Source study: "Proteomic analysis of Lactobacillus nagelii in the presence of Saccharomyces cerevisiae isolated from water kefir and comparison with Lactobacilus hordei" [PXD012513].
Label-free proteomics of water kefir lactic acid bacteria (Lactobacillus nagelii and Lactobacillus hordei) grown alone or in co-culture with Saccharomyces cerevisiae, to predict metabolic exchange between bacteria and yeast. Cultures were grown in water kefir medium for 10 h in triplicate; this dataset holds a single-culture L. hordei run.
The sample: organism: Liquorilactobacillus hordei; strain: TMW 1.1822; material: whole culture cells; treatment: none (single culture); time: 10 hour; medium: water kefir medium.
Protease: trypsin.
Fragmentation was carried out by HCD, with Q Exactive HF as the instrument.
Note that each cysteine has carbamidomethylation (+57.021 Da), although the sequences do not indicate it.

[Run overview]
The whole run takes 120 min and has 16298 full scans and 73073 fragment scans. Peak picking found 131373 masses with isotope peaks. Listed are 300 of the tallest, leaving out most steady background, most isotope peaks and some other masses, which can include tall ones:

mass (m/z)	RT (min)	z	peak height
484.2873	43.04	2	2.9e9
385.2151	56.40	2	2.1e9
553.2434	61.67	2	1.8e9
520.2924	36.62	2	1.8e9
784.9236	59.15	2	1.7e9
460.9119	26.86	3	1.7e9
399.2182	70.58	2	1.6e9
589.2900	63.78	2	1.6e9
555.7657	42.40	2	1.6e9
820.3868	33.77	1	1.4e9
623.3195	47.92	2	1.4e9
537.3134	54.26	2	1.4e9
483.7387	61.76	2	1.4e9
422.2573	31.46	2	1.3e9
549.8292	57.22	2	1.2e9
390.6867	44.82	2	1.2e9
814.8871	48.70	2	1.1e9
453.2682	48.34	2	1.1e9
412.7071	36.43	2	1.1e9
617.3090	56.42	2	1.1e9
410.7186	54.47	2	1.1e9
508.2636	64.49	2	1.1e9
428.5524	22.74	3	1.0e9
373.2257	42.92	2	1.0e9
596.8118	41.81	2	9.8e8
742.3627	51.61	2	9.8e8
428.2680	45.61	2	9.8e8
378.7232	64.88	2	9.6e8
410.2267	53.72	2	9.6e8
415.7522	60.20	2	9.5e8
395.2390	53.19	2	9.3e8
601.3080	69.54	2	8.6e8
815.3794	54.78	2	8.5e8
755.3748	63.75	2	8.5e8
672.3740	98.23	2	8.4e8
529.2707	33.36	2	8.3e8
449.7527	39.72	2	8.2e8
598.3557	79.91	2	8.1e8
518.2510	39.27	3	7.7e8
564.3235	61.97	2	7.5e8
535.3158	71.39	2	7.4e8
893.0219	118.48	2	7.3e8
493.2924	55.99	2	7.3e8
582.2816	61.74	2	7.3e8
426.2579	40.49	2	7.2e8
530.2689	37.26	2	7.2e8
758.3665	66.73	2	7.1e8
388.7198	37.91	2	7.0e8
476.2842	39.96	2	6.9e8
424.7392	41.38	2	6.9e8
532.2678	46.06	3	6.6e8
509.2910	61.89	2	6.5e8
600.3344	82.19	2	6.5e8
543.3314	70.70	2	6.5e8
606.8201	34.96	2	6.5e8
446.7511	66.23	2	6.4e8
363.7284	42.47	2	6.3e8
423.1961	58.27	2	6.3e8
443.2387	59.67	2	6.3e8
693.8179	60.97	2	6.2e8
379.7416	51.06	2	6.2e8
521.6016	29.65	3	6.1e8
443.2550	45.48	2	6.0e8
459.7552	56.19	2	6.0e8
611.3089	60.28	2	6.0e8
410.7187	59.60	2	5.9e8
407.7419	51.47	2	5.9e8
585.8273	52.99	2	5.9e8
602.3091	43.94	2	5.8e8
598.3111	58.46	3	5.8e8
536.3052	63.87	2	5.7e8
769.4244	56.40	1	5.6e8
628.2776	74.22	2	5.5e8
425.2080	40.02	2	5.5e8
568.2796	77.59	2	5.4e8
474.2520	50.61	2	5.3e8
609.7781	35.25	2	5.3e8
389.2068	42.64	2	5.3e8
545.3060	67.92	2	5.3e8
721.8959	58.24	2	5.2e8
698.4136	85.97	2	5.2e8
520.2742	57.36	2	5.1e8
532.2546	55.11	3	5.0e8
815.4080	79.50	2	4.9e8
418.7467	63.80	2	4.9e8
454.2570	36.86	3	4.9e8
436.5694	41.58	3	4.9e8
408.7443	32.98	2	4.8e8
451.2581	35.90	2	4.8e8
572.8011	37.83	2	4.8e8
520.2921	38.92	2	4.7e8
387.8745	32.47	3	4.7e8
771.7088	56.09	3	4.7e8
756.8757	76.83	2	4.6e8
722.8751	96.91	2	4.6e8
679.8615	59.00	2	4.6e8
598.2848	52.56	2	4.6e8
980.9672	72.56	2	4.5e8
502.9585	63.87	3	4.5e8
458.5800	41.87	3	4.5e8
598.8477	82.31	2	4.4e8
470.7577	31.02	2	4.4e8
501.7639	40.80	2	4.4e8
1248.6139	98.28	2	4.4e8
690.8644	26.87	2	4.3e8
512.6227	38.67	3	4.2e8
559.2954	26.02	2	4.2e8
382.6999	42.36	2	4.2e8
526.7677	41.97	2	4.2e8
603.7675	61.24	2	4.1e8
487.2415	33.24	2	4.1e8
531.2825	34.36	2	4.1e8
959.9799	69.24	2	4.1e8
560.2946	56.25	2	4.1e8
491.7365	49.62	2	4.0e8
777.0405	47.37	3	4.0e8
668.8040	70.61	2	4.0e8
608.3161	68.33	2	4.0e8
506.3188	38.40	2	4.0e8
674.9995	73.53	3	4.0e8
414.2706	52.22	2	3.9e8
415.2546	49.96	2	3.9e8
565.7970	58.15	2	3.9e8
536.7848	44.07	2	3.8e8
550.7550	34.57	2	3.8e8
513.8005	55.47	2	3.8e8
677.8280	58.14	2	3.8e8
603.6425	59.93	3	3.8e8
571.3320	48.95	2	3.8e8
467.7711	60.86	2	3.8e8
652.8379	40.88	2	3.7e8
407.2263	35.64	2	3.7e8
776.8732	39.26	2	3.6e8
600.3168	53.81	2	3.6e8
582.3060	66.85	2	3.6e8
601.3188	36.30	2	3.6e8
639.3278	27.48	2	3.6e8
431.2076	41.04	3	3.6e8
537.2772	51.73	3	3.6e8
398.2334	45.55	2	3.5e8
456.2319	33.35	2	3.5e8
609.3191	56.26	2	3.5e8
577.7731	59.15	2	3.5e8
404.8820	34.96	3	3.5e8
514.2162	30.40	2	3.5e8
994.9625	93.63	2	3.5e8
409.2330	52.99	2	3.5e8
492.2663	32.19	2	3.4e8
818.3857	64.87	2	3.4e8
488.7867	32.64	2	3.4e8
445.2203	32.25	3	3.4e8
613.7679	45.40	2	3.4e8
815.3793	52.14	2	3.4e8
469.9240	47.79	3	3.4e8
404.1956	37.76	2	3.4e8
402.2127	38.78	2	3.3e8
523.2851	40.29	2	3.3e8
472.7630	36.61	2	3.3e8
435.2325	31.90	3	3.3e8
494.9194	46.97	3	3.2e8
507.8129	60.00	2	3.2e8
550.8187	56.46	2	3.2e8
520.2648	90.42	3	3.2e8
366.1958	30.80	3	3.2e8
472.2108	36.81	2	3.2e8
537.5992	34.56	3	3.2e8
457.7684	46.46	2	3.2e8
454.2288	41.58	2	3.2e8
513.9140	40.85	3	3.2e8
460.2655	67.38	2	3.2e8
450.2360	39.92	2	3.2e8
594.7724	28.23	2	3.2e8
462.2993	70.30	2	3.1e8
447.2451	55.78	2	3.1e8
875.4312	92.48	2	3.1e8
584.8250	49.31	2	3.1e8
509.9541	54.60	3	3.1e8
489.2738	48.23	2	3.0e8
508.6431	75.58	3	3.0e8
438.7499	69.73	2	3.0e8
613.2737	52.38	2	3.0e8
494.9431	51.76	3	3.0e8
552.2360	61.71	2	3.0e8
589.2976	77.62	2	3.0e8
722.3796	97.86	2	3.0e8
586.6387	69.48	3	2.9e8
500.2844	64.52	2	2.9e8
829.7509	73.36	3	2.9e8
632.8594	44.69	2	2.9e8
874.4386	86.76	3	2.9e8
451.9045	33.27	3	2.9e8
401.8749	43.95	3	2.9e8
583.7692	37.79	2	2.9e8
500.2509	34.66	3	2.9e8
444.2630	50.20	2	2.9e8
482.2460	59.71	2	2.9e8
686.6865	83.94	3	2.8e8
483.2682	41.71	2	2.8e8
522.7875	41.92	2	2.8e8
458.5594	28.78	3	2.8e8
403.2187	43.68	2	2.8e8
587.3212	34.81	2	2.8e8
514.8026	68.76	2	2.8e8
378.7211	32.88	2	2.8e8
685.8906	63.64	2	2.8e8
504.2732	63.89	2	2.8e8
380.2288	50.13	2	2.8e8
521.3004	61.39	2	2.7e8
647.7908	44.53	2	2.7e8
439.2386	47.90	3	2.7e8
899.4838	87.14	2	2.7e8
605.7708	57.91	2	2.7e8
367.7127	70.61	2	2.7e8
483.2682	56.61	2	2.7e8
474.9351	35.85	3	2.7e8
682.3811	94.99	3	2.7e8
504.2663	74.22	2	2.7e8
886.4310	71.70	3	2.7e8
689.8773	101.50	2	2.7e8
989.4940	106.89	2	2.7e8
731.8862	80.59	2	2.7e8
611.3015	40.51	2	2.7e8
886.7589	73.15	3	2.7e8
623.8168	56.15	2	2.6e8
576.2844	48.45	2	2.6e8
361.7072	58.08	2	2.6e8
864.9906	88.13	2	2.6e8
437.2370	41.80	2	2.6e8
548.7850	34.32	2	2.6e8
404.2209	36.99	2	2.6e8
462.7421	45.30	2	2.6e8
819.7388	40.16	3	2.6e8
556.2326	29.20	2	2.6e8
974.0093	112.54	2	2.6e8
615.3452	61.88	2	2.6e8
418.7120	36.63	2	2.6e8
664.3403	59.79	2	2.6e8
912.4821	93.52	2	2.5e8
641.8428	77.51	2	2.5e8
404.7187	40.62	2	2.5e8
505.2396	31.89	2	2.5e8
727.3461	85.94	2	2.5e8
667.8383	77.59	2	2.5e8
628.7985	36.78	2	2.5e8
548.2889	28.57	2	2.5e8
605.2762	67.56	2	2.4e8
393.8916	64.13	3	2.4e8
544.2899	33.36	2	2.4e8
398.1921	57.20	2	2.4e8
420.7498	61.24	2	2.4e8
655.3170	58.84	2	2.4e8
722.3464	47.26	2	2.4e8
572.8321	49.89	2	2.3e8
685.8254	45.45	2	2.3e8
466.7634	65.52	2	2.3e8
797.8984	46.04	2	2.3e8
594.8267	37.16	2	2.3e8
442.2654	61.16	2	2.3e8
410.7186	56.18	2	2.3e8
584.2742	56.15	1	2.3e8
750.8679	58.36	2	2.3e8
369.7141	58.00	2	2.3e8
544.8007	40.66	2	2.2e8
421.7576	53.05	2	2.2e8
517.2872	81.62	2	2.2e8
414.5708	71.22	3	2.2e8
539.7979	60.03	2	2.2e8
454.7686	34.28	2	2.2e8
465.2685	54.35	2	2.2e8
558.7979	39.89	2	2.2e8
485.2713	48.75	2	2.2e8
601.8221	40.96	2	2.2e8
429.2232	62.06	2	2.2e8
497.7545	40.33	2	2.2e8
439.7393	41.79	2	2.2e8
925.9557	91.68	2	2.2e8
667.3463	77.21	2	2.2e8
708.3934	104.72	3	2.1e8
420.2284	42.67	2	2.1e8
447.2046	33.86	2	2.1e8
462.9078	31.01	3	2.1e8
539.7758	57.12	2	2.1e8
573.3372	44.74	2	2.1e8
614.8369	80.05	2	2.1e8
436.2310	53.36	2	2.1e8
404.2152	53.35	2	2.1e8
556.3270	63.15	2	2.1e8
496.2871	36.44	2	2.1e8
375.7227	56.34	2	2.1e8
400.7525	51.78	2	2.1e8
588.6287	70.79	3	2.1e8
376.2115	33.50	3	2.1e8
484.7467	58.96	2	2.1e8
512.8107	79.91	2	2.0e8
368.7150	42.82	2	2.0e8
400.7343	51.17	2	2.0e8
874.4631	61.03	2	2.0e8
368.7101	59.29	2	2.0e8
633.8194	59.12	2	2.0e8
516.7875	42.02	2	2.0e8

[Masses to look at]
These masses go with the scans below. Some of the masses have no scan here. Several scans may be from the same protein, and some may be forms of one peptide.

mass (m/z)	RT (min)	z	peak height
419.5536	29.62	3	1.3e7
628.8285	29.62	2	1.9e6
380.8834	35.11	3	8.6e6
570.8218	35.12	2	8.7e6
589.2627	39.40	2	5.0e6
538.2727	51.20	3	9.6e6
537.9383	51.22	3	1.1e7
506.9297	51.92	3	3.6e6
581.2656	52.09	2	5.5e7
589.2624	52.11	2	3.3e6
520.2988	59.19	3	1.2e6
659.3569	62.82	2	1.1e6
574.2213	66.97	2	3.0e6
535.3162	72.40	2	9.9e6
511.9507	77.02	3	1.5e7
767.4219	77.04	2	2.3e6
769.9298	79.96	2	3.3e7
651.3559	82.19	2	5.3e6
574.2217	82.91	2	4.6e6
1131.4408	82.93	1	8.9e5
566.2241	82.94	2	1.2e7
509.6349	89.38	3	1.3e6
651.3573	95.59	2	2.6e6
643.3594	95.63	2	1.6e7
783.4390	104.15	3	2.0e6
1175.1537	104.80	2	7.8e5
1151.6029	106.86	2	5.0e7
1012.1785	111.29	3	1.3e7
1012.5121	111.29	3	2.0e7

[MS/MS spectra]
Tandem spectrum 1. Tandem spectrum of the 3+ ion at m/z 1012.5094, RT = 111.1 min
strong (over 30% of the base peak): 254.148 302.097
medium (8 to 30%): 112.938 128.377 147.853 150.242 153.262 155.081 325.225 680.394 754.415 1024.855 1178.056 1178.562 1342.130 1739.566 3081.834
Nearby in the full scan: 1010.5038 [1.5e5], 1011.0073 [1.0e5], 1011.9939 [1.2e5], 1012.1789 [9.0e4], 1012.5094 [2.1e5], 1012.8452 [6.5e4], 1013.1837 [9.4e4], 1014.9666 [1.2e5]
Fragment matches:
y20++ 1178.056
b2+ +GP 155.081
b3+ +V 254.148
b7+ 680.394
y20++ 13C 1178.562
Peptide matches:
  GPVVVDIPVDYSFNHELGTQILEDQIH at M+1 35%
  GPVVVDIPVDYSFN[+0.9840]HELGTQILEDQIH 15%
A deamidated peptide is hard to tell from a heavier isotope of the unmodified one.

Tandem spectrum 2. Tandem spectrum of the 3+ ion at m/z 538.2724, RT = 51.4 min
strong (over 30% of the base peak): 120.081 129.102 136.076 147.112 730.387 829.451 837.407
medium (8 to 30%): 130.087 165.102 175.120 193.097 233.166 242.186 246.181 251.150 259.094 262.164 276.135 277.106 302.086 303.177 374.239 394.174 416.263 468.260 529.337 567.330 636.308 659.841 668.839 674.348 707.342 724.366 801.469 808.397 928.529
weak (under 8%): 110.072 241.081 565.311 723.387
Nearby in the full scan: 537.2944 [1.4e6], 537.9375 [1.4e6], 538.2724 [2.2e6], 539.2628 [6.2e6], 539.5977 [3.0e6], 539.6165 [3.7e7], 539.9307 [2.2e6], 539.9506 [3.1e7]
Fragment matches:
y1+ +K 147.112
y2+ +V 246.181
y4+ +AG 374.239
y7+ +GQD 674.348
y8+ +Y 837.407
y12++ 668.839
b2+ +FQ 276.135
y1-H2O+ 129.102
y1-NH3+ 130.087
y12-H2O++ 659.841
int(EE-H2O) 241.081
int(LK) 242.186
int(EE) 259.094
imm. F 120.081
imm. Y 136.076
Peptide matches:
  FQEELKYGQDAGVK at M+1 90%

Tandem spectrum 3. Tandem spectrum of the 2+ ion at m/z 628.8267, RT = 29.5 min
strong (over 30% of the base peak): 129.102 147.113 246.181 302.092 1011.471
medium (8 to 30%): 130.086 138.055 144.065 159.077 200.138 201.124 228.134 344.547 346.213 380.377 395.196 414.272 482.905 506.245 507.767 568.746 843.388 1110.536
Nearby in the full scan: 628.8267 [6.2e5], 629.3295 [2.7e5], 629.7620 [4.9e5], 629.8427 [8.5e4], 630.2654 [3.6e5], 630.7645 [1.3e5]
Fragment matches:
y1+ +K 147.113
y2+ +V 246.181
y4+ +PA 414.272
y9++ 507.767
b7+ 843.388
b9+ +PA 1011.471
b9++ 506.245
b10+ +V 1110.536
y1-H2O+ 129.102
y1-NH3+ 130.086
Peptide matches:
  LEERDEAPAVK 90%

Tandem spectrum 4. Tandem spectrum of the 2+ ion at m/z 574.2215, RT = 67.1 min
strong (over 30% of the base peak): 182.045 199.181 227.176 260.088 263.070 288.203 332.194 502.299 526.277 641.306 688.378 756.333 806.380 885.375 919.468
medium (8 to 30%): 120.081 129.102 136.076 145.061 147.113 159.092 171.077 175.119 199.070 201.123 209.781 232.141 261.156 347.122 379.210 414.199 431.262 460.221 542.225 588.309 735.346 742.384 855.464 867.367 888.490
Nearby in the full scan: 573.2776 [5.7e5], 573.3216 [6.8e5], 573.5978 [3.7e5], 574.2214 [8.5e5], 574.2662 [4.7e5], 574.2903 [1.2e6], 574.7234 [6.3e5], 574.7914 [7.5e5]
Fragment matches:
y1+ +R 175.119
y2+ +G 232.141
y3+ +F 379.210
y4+ +F 526.277
y5+ +D 641.306
y6+ +D 756.333
y7+ +E 885.375
b2+ +DM[+15.9949] 263.070
y7-H2O+ 867.367
b2-CH4SO+ 199.070
precursor-CH4SO++ 542.225
imm. F 120.081
Peptide matches:
  DM[+15.9949]EDDFFGR 99%
Looks chimeric with: SGDSLWAVANK [z=2] - b2+ 145.061, y1+ 147.113, b3+ 260.088, y2+ 261.156, y3+ 332.194, b4+ 347.122, y4+ 431.262, y5+ 502.299, y6+ 688.378, y8+ 888.490

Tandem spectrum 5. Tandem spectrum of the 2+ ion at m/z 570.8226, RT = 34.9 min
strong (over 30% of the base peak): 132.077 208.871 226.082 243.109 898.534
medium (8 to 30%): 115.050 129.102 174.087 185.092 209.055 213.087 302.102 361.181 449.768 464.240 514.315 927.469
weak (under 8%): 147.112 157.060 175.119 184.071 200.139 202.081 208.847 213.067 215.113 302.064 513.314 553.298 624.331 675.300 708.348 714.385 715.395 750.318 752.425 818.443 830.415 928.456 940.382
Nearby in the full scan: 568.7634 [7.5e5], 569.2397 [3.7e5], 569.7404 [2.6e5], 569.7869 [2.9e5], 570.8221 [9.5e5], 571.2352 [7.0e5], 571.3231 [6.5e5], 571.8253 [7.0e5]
Fragment matches:
y1+ +K 147.112
y8+ 898.534
y8++ 449.768
b2+ +NQ 243.109
y1-H2O+ 129.102
b2-NH3+ 226.082
a2+ 215.113
int(PGDQLL) 624.331
Peptide matches:
  NQPGDQLLKK 60%

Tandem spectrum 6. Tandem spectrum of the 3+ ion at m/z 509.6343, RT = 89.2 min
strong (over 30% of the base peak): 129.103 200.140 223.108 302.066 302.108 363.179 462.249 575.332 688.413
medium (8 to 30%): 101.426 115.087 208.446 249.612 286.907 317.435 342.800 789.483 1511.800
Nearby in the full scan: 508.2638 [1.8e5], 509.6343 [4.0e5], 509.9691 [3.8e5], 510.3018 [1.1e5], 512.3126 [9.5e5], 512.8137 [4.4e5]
Fragment matches:
y3+ +GMR 363.179
y4+ +V 462.249
y5+ +L 575.332
y6+ +L 688.413
Peptide matches:
  IKAAQMPVLLVGMR 90%

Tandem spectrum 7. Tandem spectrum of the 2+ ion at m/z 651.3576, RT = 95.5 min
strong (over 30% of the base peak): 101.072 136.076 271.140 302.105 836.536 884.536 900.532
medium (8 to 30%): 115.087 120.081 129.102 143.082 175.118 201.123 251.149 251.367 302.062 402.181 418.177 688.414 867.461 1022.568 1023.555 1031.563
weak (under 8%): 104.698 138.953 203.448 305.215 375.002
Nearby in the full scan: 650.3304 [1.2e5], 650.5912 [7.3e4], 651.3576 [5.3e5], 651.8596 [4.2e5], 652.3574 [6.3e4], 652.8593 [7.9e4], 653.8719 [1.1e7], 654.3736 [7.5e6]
Fragment matches:
y1+ +R 175.118
y6+ 688.414
y8+ +PV 884.536
y9+ +M[+15.9949] 1031.563
b2+ +AA 143.082
b3+ +Q 271.140
b4+ +M[+15.9949] 418.177
a2+ 115.087
imm. Q 101.072
Peptide matches:
  AAQM[+15.9949]PVLLVGMR 85%
  AAQMPVLLVGM[+15.9949]R 5%
The fragments leave the site open.

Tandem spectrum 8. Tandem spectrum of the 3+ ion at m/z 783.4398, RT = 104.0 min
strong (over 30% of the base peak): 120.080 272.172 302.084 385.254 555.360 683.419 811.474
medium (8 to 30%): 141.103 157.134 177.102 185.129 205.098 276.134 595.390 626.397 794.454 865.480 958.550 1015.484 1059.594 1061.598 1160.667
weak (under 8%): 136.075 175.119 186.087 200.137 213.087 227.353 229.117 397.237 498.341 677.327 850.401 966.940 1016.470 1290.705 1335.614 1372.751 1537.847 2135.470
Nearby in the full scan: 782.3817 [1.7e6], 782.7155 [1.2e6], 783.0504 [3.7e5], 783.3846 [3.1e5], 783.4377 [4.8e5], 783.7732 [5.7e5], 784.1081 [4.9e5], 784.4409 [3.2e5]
Fragment matches:
y1+ +R 175.119
y2+ +P 272.172
y3+ +I 385.254
y4+ +I 498.341
y5+ +G 555.360
y6+ +A 626.397
y7+ +G 683.419
y8+ +Q 811.474
y9+ +F 958.550
y10+ +T 1059.594
b2+ +AL 185.129
b8+ 865.480
b10+ +PV 1061.598
b11+ +V 1160.667
y8-NH3+ 794.454
b13-H2O+ 1372.751
a2+ 157.134
int(QG) 186.087
int(VE) 229.117
int(FQ) 276.134
imm. F 120.080
Peptide matches:
  ALISETHLPVVETFQGAGIIPR 99%

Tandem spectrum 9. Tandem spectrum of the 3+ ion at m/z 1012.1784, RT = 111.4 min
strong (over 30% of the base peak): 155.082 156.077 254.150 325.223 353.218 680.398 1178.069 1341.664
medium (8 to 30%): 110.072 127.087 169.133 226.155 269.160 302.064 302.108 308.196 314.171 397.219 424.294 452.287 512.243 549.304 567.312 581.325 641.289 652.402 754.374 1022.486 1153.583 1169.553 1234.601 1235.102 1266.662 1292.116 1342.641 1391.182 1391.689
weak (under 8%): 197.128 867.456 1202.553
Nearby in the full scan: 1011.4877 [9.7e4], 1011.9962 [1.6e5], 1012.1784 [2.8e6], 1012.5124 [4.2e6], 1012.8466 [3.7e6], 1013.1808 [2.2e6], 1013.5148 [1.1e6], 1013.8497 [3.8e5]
Fragment matches:
y1+ +H 156.077
y2+ +I 269.160
y3+ +Q 397.219
y4+ +D 512.243
y5+ +E 641.289
y6+ +L 754.374
y7+ +I 867.456
y10+ +GTQ 1153.583
y11+ +L 1266.662
y17++ 1022.486
y20++ +PVD 1178.069
y21++ +I 1234.601
y22++ +D 1292.116
y23++ +V 1341.664
y24++ +V 1391.182
b2+ +GP 155.082
b3+ +V 254.150
b4+ +V 353.218
b5+ +V 452.287
b6+ +D 567.312
b7+ +I 680.398
y20-NH3++ 1169.553
b6-H2O+ 549.304
a2+ 127.087
a3+ 226.155
a4+ 325.223
a5+ 424.294
a7+ 652.402
int(PV-CO) 169.133
int(PV) 197.128
int(VVD) 314.171
imm. H 110.072
y21++ 13C 1235.102
y24++ 13C 1391.689
Peptide matches:
  GPVVVDIPVDYSFNHELGTQILEDQIH 99%

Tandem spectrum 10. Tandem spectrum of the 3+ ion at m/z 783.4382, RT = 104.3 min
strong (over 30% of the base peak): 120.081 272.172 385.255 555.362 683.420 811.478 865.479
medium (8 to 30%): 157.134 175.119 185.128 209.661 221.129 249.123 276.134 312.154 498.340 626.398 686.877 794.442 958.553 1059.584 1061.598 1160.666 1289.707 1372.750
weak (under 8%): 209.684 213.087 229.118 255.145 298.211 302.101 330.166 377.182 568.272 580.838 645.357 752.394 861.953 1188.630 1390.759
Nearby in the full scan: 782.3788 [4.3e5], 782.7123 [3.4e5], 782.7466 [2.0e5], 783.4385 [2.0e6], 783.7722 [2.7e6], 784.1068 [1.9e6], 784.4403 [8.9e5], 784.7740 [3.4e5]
The same precursor as scan 8 and at about the same time. Recurring here: that scan's y3+, y4+, y5+, y6+, y7+, y8+, y9+ and y10+.
Fragment matches:
y1+ +R 175.119
y2+ +P 272.172
y3+ +I 385.255
y4+ +I 498.340
y5+ +G 555.362
y6+ +A 626.398
y7+ +G 683.420
y8+ +Q 811.478
y9+ +F 958.553
y10+ +T 1059.584
y11+ +E 1188.630
b2+ +AL 185.128
b3+ +I 298.211
b7+ 752.394
b8+ +L 865.479
b10+ +PV 1061.598
b11+ +V 1160.666
b11++ 580.838
b12+ +E 1289.707
b12++ 645.357
b13+ +T 1390.759
b16++ +FQG 861.953
y2-NH3+ 255.145
y8-NH3+ 794.442
b13-H2O+ 1372.750
b13-H2O++ 686.877
a2+ 157.134
int(TF-CO) 221.129
int(VE) 229.118
int(TF) 249.123
int(FQ) 276.134
int(ISE-H2O) 312.154
int(ISE) 330.166
int(TFQ) 377.182
imm. F 120.081
Peptide matches:
  ALISETHLPVVETFQGAGIIPR 99%

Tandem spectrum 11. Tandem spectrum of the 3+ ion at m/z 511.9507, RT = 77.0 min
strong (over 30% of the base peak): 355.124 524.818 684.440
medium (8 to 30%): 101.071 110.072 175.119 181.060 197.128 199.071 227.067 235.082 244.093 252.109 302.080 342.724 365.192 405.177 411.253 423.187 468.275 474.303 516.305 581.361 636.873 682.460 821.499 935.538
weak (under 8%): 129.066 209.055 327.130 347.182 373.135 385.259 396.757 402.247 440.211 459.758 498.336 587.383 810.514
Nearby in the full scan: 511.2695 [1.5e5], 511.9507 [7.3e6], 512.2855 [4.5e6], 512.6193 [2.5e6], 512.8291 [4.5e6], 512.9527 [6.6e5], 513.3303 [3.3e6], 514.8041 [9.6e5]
Fragment matches:
y1+ +R 175.119
y4+ +SVI 474.303
y5+ +L 587.383
y6+ +P 684.440
y6++ 342.724
y7+ +H 821.499
y7++ 411.253
y8+ +N 935.538
y8++ 468.275
y9++ +L 524.818
y10++ +I 581.361
b3+ +EDQ 373.135
y7-H2O++ 402.247
y8-NH3++ 459.758
y9-NH3++ 516.305
y11-NH3++ 636.873
b2-H2O+ 227.067
b3-H2O+ 355.124
int(DQ) 244.093
int(NH) 252.109
int(LNH) 365.192
imm. Q 101.071
imm. H 110.072
Peptide matches:
  EDQILNHPLSVIR 99%

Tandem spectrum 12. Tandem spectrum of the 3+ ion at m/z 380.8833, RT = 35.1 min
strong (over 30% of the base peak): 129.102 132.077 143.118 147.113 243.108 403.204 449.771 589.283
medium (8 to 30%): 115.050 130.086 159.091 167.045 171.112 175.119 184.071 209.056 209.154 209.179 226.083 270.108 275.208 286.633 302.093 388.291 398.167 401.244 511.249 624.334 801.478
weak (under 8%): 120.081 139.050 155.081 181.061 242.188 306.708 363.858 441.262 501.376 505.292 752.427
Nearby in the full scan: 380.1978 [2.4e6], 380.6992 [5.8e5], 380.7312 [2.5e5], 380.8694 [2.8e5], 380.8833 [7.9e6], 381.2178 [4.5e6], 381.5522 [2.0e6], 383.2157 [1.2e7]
Fragment matches:
y1+ +K 147.113
y2+ +K 275.208
y3+ +L 388.291
y4+ +L 501.376
y7+ +GDQ 801.478
y7++ 401.244
y8++ +P 449.771
b2+ +NQ 243.108
y1-H2O+ 129.102
y1-NH3+ 130.086
y5-NH3++ 306.708
y8-NH3++ 441.262
y9-NH3++ 505.292
b2-NH3+ 226.083
int(PGD) 270.108
int(QPGD) 398.167
int(PGDQL) 511.249
int(PGDQLL) 624.334
Peptide matches:
  NQPGDQLLKK 99%

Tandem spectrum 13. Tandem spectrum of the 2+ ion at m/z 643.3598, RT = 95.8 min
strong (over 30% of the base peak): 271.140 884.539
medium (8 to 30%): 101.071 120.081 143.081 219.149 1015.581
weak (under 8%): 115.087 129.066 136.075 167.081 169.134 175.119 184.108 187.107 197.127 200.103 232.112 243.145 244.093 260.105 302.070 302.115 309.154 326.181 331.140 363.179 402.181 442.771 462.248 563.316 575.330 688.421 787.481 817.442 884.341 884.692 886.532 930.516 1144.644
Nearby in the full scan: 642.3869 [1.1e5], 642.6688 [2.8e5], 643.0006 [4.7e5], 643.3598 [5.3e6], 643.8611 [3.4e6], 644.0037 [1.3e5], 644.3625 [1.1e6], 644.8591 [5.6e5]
Against scan 7, the neutral mass is about 16.00 Da lighter. The peaks in common include scan 7's b2+, b3+, y1+, y6+ and y8+. Moved by the same mass: scan 7's b4+ to 402.181, y9+ to 1015.581.
Fragment matches:
y1+ +R 175.119
y3+ +GM 363.179
y4+ +V 462.248
y5+ +L 575.330
y6+ +L 688.421
y7+ +V 787.481
y8+ +P 884.539
y8++ 442.771
y9+ +M 1015.581
b2+ +AA 143.081
b3+ +Q 271.140
b4+ +M 402.181
a2+ 115.087
a3+ 243.145
int(PV-CO) 169.134
int(PV) 197.127
int(AQ) 200.103
int(QM-CO) 232.112
int(QM) 260.105
imm. Q 101.071
Peptide matches:
  AAQMPVLLVGMR 99%

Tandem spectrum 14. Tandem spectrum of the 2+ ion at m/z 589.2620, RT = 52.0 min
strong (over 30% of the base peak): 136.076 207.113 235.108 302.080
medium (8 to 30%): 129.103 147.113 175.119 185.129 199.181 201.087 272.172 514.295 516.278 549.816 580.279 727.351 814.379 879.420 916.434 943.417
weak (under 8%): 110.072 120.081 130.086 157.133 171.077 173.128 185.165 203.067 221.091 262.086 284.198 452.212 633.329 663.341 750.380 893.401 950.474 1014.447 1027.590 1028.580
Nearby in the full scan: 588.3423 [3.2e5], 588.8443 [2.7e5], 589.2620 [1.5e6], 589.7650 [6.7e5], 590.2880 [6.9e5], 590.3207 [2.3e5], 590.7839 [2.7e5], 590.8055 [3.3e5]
Fragment matches:
y1+ +K 147.113
y4+ +TGM[+15.9949] 452.212
y6+ +GA 580.279
y7+ +F 727.351
y8+ +S 814.379
y9+ +E 943.417
y10+ +A 1014.447
b2+ +YA 235.108
y1-H2O+ 129.103
y1-NH3+ 130.086
y6-CH4SO+ 516.278
y8-CH4SO+ 750.380
y9-CH4SO+ 879.420
a2+ 207.113
int(AE) 201.087
imm. F 120.081
imm. Y 136.076
Peptide matches:
  YAESFGATGM[+15.9949]K 99%

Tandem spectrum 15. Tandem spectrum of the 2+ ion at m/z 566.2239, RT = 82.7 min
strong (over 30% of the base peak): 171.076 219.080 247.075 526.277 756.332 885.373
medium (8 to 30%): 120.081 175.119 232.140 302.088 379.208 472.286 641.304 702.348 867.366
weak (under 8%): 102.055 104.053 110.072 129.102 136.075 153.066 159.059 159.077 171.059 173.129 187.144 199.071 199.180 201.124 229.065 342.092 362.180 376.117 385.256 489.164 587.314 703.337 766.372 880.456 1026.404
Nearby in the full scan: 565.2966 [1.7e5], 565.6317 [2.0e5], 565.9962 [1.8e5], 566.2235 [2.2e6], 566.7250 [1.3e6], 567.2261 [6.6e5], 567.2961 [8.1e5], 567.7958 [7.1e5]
Relative to scan 4, the neutral mass is about 16.00 Da lighter. The peaks in common include scan 4's y1+, y2+, y3+, y4+, y5+, y6+ and y7+. Moved by the same mass: that scan's b2+ to 247.075.
Fragment matches:
y1+ +R 175.119
y2+ +G 232.140
y3+ +F 379.208
y4+ +F 526.277
y5+ +D 641.304
y6+ +D 756.332
y7+ +E 885.373
b2+ +DM 247.075
b3+ +E 376.117
y3-NH3+ 362.180
y7-H2O+ 867.366
b2-H2O+ 229.065
a2+ 219.080
imm. E 102.055
imm. M 104.053
imm. F 120.081
Peptide matches:
  DMEDDFFGR 99%
Looks chimeric with: ATLIHDDIIDDSPLR [z=3] - y3+ 385.256, y4+ 472.286, y5+ 587.314, b7+ 766.372

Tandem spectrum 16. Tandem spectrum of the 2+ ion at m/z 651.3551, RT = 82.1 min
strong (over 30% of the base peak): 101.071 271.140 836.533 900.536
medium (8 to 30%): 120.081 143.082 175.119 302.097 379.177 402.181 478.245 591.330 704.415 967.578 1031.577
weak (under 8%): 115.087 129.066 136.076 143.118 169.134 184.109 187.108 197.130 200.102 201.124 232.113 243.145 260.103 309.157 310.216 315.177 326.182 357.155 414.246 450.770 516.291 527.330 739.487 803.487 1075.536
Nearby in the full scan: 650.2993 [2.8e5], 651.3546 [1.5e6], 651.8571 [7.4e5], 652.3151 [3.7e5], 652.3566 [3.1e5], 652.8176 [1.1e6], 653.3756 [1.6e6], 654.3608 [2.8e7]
The same precursor as scan 7, but 13 min earlier. A modification may sit on another residue here, which would move the fragments between the two sites. Shared peaks include that scan's b2+, b3+, y1+ and y9+.
Fragment matches:
y1+ +R 175.119
y3+ +GM[+15.9949] 379.177
y4+ +V 478.245
y5+ +L 591.330
y6+ +L 704.415
y7+ +V 803.487
y8+ +P 900.536
y8++ 450.770
y9+ +M 1031.577
y9++ 516.291
b2+ +AA 143.082
b3+ +Q 271.140
b4+ +M 402.181
y3-CH4SO+ 315.177
y4-CH4SO+ 414.246
y5-CH4SO+ 527.330
y7-CH4SO+ 739.487
y8-CH4SO+ 836.533
y9-CH4SO+ 967.578
a2+ 115.087
a3+ 243.145
int(PV-CO) 169.134
int(PV) 197.130
int(AQ) 200.102
int(PVL) 310.216
imm. Q 101.071
Peptide matches:
  AAQMPVLLVGM[+15.9949]R 99%

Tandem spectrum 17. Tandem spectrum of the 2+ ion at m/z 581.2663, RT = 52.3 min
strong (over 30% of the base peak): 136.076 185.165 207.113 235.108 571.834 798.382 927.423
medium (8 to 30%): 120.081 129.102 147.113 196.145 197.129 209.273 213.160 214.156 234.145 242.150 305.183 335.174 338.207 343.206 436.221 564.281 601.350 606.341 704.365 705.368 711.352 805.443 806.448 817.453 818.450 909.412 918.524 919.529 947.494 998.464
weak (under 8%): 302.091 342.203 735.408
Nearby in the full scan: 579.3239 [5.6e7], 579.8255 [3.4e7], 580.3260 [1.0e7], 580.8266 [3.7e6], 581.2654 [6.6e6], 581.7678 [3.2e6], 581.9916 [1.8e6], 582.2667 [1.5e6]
Relative to scan 14, this peptide measures about 15.99 Da lighter. Recurring here: scan 14's b2+ and y1+. Shifted by that mass: scan 14's y4+ to 436.221, y6+ to 564.281, y7+ to 711.352, y8+ to 798.382, y9+ to 927.423.
Fragment matches:
y1+ +K 147.113
y3+ +GM 335.174
y4+ +T 436.221
y6+ +GA 564.281
y7+ +F 711.352
y8+ +S 798.382
y9+ +E 927.423
y10+ +A 998.464
b2+ +YA 235.108
y1-H2O+ 129.102
y9-H2O+ 909.412
a2+ 207.113
imm. F 120.081
imm. Y 136.076
Peptide matches:
  YAESFGATGMK 99%

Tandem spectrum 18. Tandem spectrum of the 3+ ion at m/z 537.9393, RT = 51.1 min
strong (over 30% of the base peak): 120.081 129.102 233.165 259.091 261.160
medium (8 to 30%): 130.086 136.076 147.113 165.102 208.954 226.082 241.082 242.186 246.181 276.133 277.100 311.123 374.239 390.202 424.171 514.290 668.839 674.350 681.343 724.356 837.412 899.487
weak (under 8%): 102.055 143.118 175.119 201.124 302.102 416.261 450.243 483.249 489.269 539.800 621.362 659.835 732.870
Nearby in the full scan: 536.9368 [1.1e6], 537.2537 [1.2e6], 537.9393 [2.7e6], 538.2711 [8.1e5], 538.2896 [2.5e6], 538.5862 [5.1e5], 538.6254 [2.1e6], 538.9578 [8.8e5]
Fragment matches:
y1+ +K 147.113
y2+ +V 246.181
y4+ +AG 374.239
y5+ +D 489.269
y7+ +GQ 674.350
y8+ +Y 837.412
y9++ +K 483.249
y10++ +L 539.800
y12++ +EE 668.839
y13++ +Q 732.870
b2+ +FQ 276.133
y1-H2O+ 129.102
y1-NH3+ 130.086
y12-H2O++ 659.835
b13-H2O++ 724.356
int(EE-H2O) 241.082
int(LK) 242.186
int(EE) 259.091
imm. E 102.055
imm. F 120.081
imm. Y 136.076
Peptide matches:
  FQEELKYGQDAGVK 99%

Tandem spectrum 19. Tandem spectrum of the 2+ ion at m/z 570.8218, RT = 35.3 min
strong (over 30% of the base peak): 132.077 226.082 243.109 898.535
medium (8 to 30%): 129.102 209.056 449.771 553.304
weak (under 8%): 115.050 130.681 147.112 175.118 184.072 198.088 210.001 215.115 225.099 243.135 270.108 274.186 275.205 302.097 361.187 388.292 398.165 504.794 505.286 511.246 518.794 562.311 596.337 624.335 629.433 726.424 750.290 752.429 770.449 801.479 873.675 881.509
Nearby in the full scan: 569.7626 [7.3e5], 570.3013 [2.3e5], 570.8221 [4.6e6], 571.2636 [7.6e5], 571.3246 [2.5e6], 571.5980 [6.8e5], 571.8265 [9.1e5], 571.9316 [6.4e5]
Same neutral mass as scan 12, at another charge and at about the same time. Recurring here: that scan's b2+, y1+, y2+, y3+, y7+ and y8++.
Fragment matches:
y1+ +K 147.112
y2+ +K 275.205
y3+ +L 388.292
y5+ +QL 629.433
y7+ +GD 801.479
y8+ +P 898.535
y8++ 449.771
b2+ +NQ 243.109
y1-H2O+ 129.102
y8-NH3+ 881.509
y9-H2O++ 504.794
y9-NH3++ 505.286
b2-H2O+ 225.099
b2-NH3+ 226.082
a2+ 215.115
precursor-NH3++ 562.311
int(PGD) 270.108
int(QPGD) 398.165
int(PGDQLL) 624.335
Peptide matches:
  NQPGDQLLKK 99%

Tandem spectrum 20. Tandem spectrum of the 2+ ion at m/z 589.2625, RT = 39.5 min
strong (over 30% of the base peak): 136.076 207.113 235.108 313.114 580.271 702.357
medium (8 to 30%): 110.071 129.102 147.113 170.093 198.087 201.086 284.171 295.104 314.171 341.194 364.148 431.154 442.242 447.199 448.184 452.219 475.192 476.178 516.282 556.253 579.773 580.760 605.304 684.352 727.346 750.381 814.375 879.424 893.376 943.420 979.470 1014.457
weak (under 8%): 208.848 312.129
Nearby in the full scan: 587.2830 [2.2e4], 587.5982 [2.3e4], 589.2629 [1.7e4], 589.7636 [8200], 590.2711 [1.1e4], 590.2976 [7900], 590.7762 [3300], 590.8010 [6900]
The same precursor as scan 14, but 13 min earlier. The peaks in common include that scan's b2+, y1+, y4+, y6+, y7+, y8+, y9+ and y10+.
Fragment matches:
y1+ +K 147.113
y4+ +TGM[+15.9949] 452.219
y6+ +GA 580.271
y7+ +F 727.346
y8+ +S 814.375
y9+ +E 943.420
y10+ +A 1014.457
b2+ +YA 235.108
b3+ +E 364.148
y1-H2O+ 129.102
y8-CH4SO+ 750.381
y9-CH4SO+ 879.424
a2+ 207.113
int(AE) 201.086
imm. Y 136.076
Peptide matches:
  YAESFGATGM[+15.9949]K 99%

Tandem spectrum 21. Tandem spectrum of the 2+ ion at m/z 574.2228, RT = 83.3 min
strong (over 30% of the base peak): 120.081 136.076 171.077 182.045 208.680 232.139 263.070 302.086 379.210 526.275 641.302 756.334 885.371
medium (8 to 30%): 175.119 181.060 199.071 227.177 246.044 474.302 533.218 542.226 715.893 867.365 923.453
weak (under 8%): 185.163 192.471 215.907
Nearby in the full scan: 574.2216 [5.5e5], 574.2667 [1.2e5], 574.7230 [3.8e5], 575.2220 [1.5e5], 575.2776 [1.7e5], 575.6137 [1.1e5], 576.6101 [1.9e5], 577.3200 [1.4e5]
The same precursor as scan 4, but 16 min later. Recurring here: scan 4's b2+, y1+, y2+, y3+, y4+, y5+, y6+ and y7+.
Fragment matches:
y1+ +R 175.119
y2+ +G 232.139
y3+ +F 379.210
y4+ +F 526.275
y5+ +D 641.302
y6+ +D 756.334
y7+ +E 885.371
b2+ +DM[+15.9949] 263.070
y7-H2O+ 867.365
b2-CH4SO+ 199.071
precursor-CH4SO++ 542.226
imm. F 120.081
Peptide matches:
  DM[+15.9949]EDDFFGR 99%

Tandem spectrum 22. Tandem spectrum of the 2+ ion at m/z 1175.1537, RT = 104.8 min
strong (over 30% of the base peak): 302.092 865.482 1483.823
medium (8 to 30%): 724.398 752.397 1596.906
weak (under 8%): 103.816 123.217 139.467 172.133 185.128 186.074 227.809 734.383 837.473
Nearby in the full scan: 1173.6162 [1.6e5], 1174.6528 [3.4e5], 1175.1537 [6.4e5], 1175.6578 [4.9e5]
Fragment matches:
y14+ 1483.823
y15+ +L 1596.906
b2+ +AL 185.128
b7+ 752.397
b8+ +L 865.482
b7-H2O+ 734.383
a7+ 724.398
Peptide matches:
  ALISETHLPVVETFQGAGIIPR at M+1 60%

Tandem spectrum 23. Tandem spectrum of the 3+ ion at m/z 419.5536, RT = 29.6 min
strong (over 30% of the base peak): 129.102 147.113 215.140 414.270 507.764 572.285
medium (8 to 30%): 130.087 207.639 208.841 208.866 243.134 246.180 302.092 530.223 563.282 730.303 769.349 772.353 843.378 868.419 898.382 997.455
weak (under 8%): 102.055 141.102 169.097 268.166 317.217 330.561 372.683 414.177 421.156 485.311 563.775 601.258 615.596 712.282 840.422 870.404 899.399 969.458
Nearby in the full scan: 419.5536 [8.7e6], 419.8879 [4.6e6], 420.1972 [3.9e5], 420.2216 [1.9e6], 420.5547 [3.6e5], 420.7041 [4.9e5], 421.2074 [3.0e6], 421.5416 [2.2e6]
The same neutral mass as scan 3, in a different charge state and at about the same time. The peaks in common include that scan's b7+, y1+, y2+, y4+ and y9++.
Fragment matches:
y1+ +K 147.113
y2+ +V 246.180
y3+ +A 317.217
y4+ +P 414.270
y4++ 207.639
y5+ +A 485.311
y9++ 507.764
y10++ +E 572.285
b2+ +LE 243.134
b6+ 772.353
b7+ +A 843.378
y1-H2O+ 129.102
y1-NH3+ 130.087
y10-H2O++ 563.282
y10-NH3++ 563.775
a2+ 215.140
int(AP-CO) 141.102
int(AP) 169.097
int(PAV) 268.166
int(EERD) 530.223
imm. E 102.055
Peptide matches:
  LEERDEAPAVK 99%

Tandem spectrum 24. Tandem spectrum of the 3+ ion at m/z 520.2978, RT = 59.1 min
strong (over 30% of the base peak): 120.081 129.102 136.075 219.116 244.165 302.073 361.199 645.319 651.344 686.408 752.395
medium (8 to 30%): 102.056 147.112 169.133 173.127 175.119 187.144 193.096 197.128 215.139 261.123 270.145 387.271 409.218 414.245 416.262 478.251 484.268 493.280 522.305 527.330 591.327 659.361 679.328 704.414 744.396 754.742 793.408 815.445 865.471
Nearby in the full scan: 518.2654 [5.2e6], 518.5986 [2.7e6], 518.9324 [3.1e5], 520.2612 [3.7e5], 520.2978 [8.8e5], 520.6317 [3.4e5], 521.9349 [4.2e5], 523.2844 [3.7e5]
Against scan 16, the neutral mass is about 257.18 Da heavier. The peaks in common include that scan's y1+, y4+, y5+ and y6+. Moved by the same mass: scan 16's b4+ to 659.361 (b6+ here).
Fragment matches:
y1+ +R 175.119
y4+ +VGM[+15.9949] 478.251
y5+ +L 591.327
y6+ +L 704.414
b6+ 659.361
y4-CH4SO+ 414.245
y5-CH4SO+ 527.330
Peptide matches:
  IKAAQM[+15.9949]PVLLVGM[+15.9949]R 70%
Looks chimeric with: SSITEIYAR [z=2] - y3+ 409.218, y4+ 522.305, y5+ 651.344, y6+ 752.395

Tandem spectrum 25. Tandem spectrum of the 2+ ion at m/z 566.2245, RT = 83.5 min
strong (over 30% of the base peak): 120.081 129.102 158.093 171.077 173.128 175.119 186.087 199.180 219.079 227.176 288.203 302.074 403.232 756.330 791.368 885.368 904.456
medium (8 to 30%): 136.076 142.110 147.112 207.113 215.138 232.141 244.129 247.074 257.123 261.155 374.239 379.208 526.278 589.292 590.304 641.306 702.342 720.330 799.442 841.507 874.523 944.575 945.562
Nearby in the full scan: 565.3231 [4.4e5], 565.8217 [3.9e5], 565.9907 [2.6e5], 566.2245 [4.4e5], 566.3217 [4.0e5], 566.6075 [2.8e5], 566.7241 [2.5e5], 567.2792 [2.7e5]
Same precursor as scan 15. The peaks in common include scan 15's b2+, y1+, y2+, y3+, y4+, y5+, y6+ and y7+.
Fragment matches:
y1+ +R 175.119
y2+ +G 232.141
y3+ +F 379.208
y4+ +F 526.278
y5+ +D 641.306
y6+ +D 756.330
y7+ +E 885.368
b2+ +DM 247.074
y1-NH3+ 158.093
a2+ 219.079
imm. F 120.081
Peptide matches:
  DMEDDFFGR 99%

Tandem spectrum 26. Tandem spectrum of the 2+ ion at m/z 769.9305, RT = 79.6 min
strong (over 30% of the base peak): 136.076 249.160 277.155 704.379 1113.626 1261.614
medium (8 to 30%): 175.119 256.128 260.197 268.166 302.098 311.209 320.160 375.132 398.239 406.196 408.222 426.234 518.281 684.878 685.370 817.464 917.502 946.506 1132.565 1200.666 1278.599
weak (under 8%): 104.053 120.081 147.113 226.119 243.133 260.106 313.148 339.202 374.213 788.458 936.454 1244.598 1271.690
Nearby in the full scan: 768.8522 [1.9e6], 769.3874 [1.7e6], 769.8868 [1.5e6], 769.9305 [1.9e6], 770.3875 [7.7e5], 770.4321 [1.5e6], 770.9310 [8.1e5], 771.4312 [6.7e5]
Fragment matches:
y1+ +R 175.119
y3+ +AQ 374.213
y7+ 788.458
y8+ +E 917.502
y10+ +PV 1113.626
y11+ +S 1200.666
y12+ +A 1271.690
y13++ +P 684.878
b3+ +LGP 268.166
b4+ +A 339.202
b5+ +S 426.234
y14-H2O++ 704.379
b5-H2O+ 408.222
a4+ 311.209
a5+ 398.239
int(GPA) 226.119
int(PAS) 256.128
int(GPAS) 313.148
Peptide matches:
  LGPASPVESTLLAQR 99%
Looks chimeric with: YLEGEEISVEELK [z=2] - y1+ 147.113, y2+ 260.197, b2+ 277.155, b3+ 406.196, y4+ 518.281, y7+ 817.464, y8+ 946.506, y10+ 1132.565, y11+ 1261.614

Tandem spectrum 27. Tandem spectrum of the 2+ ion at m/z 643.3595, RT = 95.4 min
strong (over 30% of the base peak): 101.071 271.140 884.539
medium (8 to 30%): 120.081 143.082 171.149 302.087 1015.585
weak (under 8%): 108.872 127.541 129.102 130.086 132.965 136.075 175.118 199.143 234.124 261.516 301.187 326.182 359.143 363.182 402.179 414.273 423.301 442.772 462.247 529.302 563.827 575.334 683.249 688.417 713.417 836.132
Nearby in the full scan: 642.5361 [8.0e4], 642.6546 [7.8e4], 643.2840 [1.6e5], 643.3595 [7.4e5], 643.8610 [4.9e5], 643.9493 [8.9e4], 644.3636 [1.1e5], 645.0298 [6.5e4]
The same precursor as scan 13 and at about the same time. The peaks in common include that scan's y1+, y3+, y4+, y5+, y6+, y8+, y8++ and y9+.
Fragment matches:
y1+ +R 175.118
y3+ +GM 363.182
y4+ +V 462.247
y5+ +L 575.334
y6+ +L 688.417
y8+ +PV 884.539
y8++ 442.772
y9+ +M 1015.585
b2+ +AA 143.082
b3+ +Q 271.140
b4+ +M 402.179
imm. Q 101.071
Peptide matches:
  AAQMPVLLVGMR 99%

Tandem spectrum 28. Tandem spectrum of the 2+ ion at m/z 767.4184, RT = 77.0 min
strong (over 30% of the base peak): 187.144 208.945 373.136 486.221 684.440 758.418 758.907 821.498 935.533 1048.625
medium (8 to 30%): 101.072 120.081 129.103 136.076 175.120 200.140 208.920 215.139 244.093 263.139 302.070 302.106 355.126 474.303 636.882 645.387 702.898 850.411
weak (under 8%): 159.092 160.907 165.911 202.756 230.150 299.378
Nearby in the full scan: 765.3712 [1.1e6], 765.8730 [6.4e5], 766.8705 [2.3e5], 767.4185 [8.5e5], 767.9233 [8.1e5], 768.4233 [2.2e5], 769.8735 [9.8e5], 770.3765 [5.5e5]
The same neutral mass as scan 11, at another charge and at about the same time. Recurring here: scan 11's b3+, y1+, y4+, y6+, y7+ and y8+.
Fragment matches:
y1+ +R 175.120
y4+ +SVI 474.303
y6+ +PL 684.440
y7+ +H 821.498
y8+ +N 935.533
y9+ +L 1048.625
y11++ +QI 645.387
y12++ +D 702.898
b3+ +EDQ 373.136
b4+ +I 486.221
b7+ +LNH 850.411
y11-NH3++ 636.882
b3-H2O+ 355.126
precursor-H2O++ 758.418
precursor-NH3++ 758.907
int(DQ) 244.093
imm. Q 101.072
Peptide matches:
  EDQILNHPLSVIR 90%

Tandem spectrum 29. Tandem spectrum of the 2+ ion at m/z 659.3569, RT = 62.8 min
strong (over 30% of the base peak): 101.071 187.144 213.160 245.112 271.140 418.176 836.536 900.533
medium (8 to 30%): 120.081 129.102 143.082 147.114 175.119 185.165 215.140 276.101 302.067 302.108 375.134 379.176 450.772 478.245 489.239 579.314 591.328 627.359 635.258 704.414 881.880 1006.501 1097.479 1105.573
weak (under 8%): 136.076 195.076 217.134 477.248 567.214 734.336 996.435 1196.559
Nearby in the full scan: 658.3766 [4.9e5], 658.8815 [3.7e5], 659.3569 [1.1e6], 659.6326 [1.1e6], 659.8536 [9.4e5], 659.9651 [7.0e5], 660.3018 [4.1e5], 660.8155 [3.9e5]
Compared with scan 7, the neutral mass is about 16.00 Da heavier. The peaks in common include that scan's b2+, b3+, b4+ and y1+. Moved by the same mass: scan 7's y6+ to 704.414, y8+ to 900.533.
Fragment matches:
y1+ +R 175.119
y3+ +GM[+15.9949] 379.176
y4+ +V 478.245
y5+ +L 591.328
y6+ +L 704.414
y8+ +PV 900.533
y8++ 450.772
b2+ +AA 143.082
b3+ +Q 271.140
b4+ +M[+15.9949] 418.176
y8-CH4SO+ 836.536
precursor-CH4SO++ 627.359
imm. Q 101.071
Peptide matches:
  AAQM[+15.9949]PVLLVGM[+15.9949]R 99%

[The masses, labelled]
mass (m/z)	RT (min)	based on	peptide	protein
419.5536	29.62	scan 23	LEERDEAPAVK	Acetolactate synthase large subunit (A0A3Q8CL59)
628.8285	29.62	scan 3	LEERDEAPAVK	Acetolactate synthase large subunit (A0A3Q8CL59)
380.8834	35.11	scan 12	NQPGDQLLKK	Acetolactate synthase large subunit (A0A3Q8CL59)
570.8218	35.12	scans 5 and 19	NQPGDQLLKK	Acetolactate synthase large subunit (A0A3Q8CL59)
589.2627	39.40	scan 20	YAESFGATGM[+15.9949]K	Acetolactate synthase large subunit (A0A3Q8CL59)
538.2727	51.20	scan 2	FQEELKYGQDAGVK at M+1	Acetolactate synthase large subunit (A0A3Q8CL59)
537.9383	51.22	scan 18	FQEELKYGQDAGVK	Acetolactate synthase large subunit (A0A3Q8CL59)
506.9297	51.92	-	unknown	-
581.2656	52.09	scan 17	YAESFGATGMK	Acetolactate synthase large subunit (A0A3Q8CL59)
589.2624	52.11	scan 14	YAESFGATGM[+15.9949]K	Acetolactate synthase large subunit (A0A3Q8CL59)
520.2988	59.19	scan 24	IKAAQM[+15.9949]PVLLVGM[+15.9949]R (uncertain)	Acetolactate synthase large subunit (A0A3Q8CL59), if the peptide is right
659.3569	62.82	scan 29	AAQM[+15.9949]PVLLVGM[+15.9949]R	Acetolactate synthase large subunit (A0A3Q8CL59)
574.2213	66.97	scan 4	DM[+15.9949]EDDFFGR	Acetolactate synthase large subunit (A0A3Q8CL59)
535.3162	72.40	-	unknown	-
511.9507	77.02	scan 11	EDQILNHPLSVIR	Acetolactate synthase large subunit (A0A3Q8CL59)
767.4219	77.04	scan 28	EDQILNHPLSVIR	Acetolactate synthase large subunit (A0A3Q8CL59)
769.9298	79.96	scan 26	LGPASPVESTLLAQR	Acetolactate synthase large subunit (A0A3Q8CL59)
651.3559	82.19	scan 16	AAQMPVLLVGM[+15.9949]R	Acetolactate synthase large subunit (A0A3Q8CL59)
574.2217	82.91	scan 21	DM[+15.9949]EDDFFGR	Acetolactate synthase large subunit (A0A3Q8CL59)
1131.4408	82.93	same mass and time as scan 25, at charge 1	DMEDDFFGR	Acetolactate synthase large subunit (A0A3Q8CL59)
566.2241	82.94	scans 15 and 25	DMEDDFFGR	Acetolactate synthase large subunit (A0A3Q8CL59)
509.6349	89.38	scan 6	IKAAQMPVLLVGMR	Acetolactate synthase large subunit (A0A3Q8CL59)
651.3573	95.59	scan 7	AAQM[+15.9949]PVLLVGMR (site uncertain)	Acetolactate synthase large subunit (A0A3Q8CL59)
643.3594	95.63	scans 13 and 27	AAQMPVLLVGMR	Acetolactate synthase large subunit (A0A3Q8CL59)
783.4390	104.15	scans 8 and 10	ALISETHLPVVETFQGAGIIPR	Acetolactate synthase large subunit (A0A3Q8CL59)
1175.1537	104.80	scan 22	ALISETHLPVVETFQGAGIIPR at M+1 (uncertain)	Acetolactate synthase large subunit (A0A3Q8CL59), if the peptide is right
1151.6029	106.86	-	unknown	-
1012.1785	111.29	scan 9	GPVVVDIPVDYSFNHELGTQILEDQIH	Acetolactate synthase large subunit (A0A3Q8CL59)
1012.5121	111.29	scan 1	GPVVVDIPVDYSFNHELGTQILEDQIH at M+1 (only a guess)	Acetolactate synthase large subunit (A0A3Q8CL59), if the peptide is right

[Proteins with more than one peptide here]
- Scans 2, 3, 4, 6, 7, 8, 9, 10, 11, 12, 13, 14, 15, 16, 17, 18, 19, 20, 21, 23, 25, 26, 27, 28 and 29: 11 peptides of Acetolactate synthase large subunit (BSQ49_01410, A0A3Q8CL59, Liquorilactobacillus hordei). These scans cover residues 189-217, 229-259, 265-274, 356-379, 483-496, 505-515 and 534-560 of its 560 residues. Scans 1, 5, 22 and 24 may belong here too.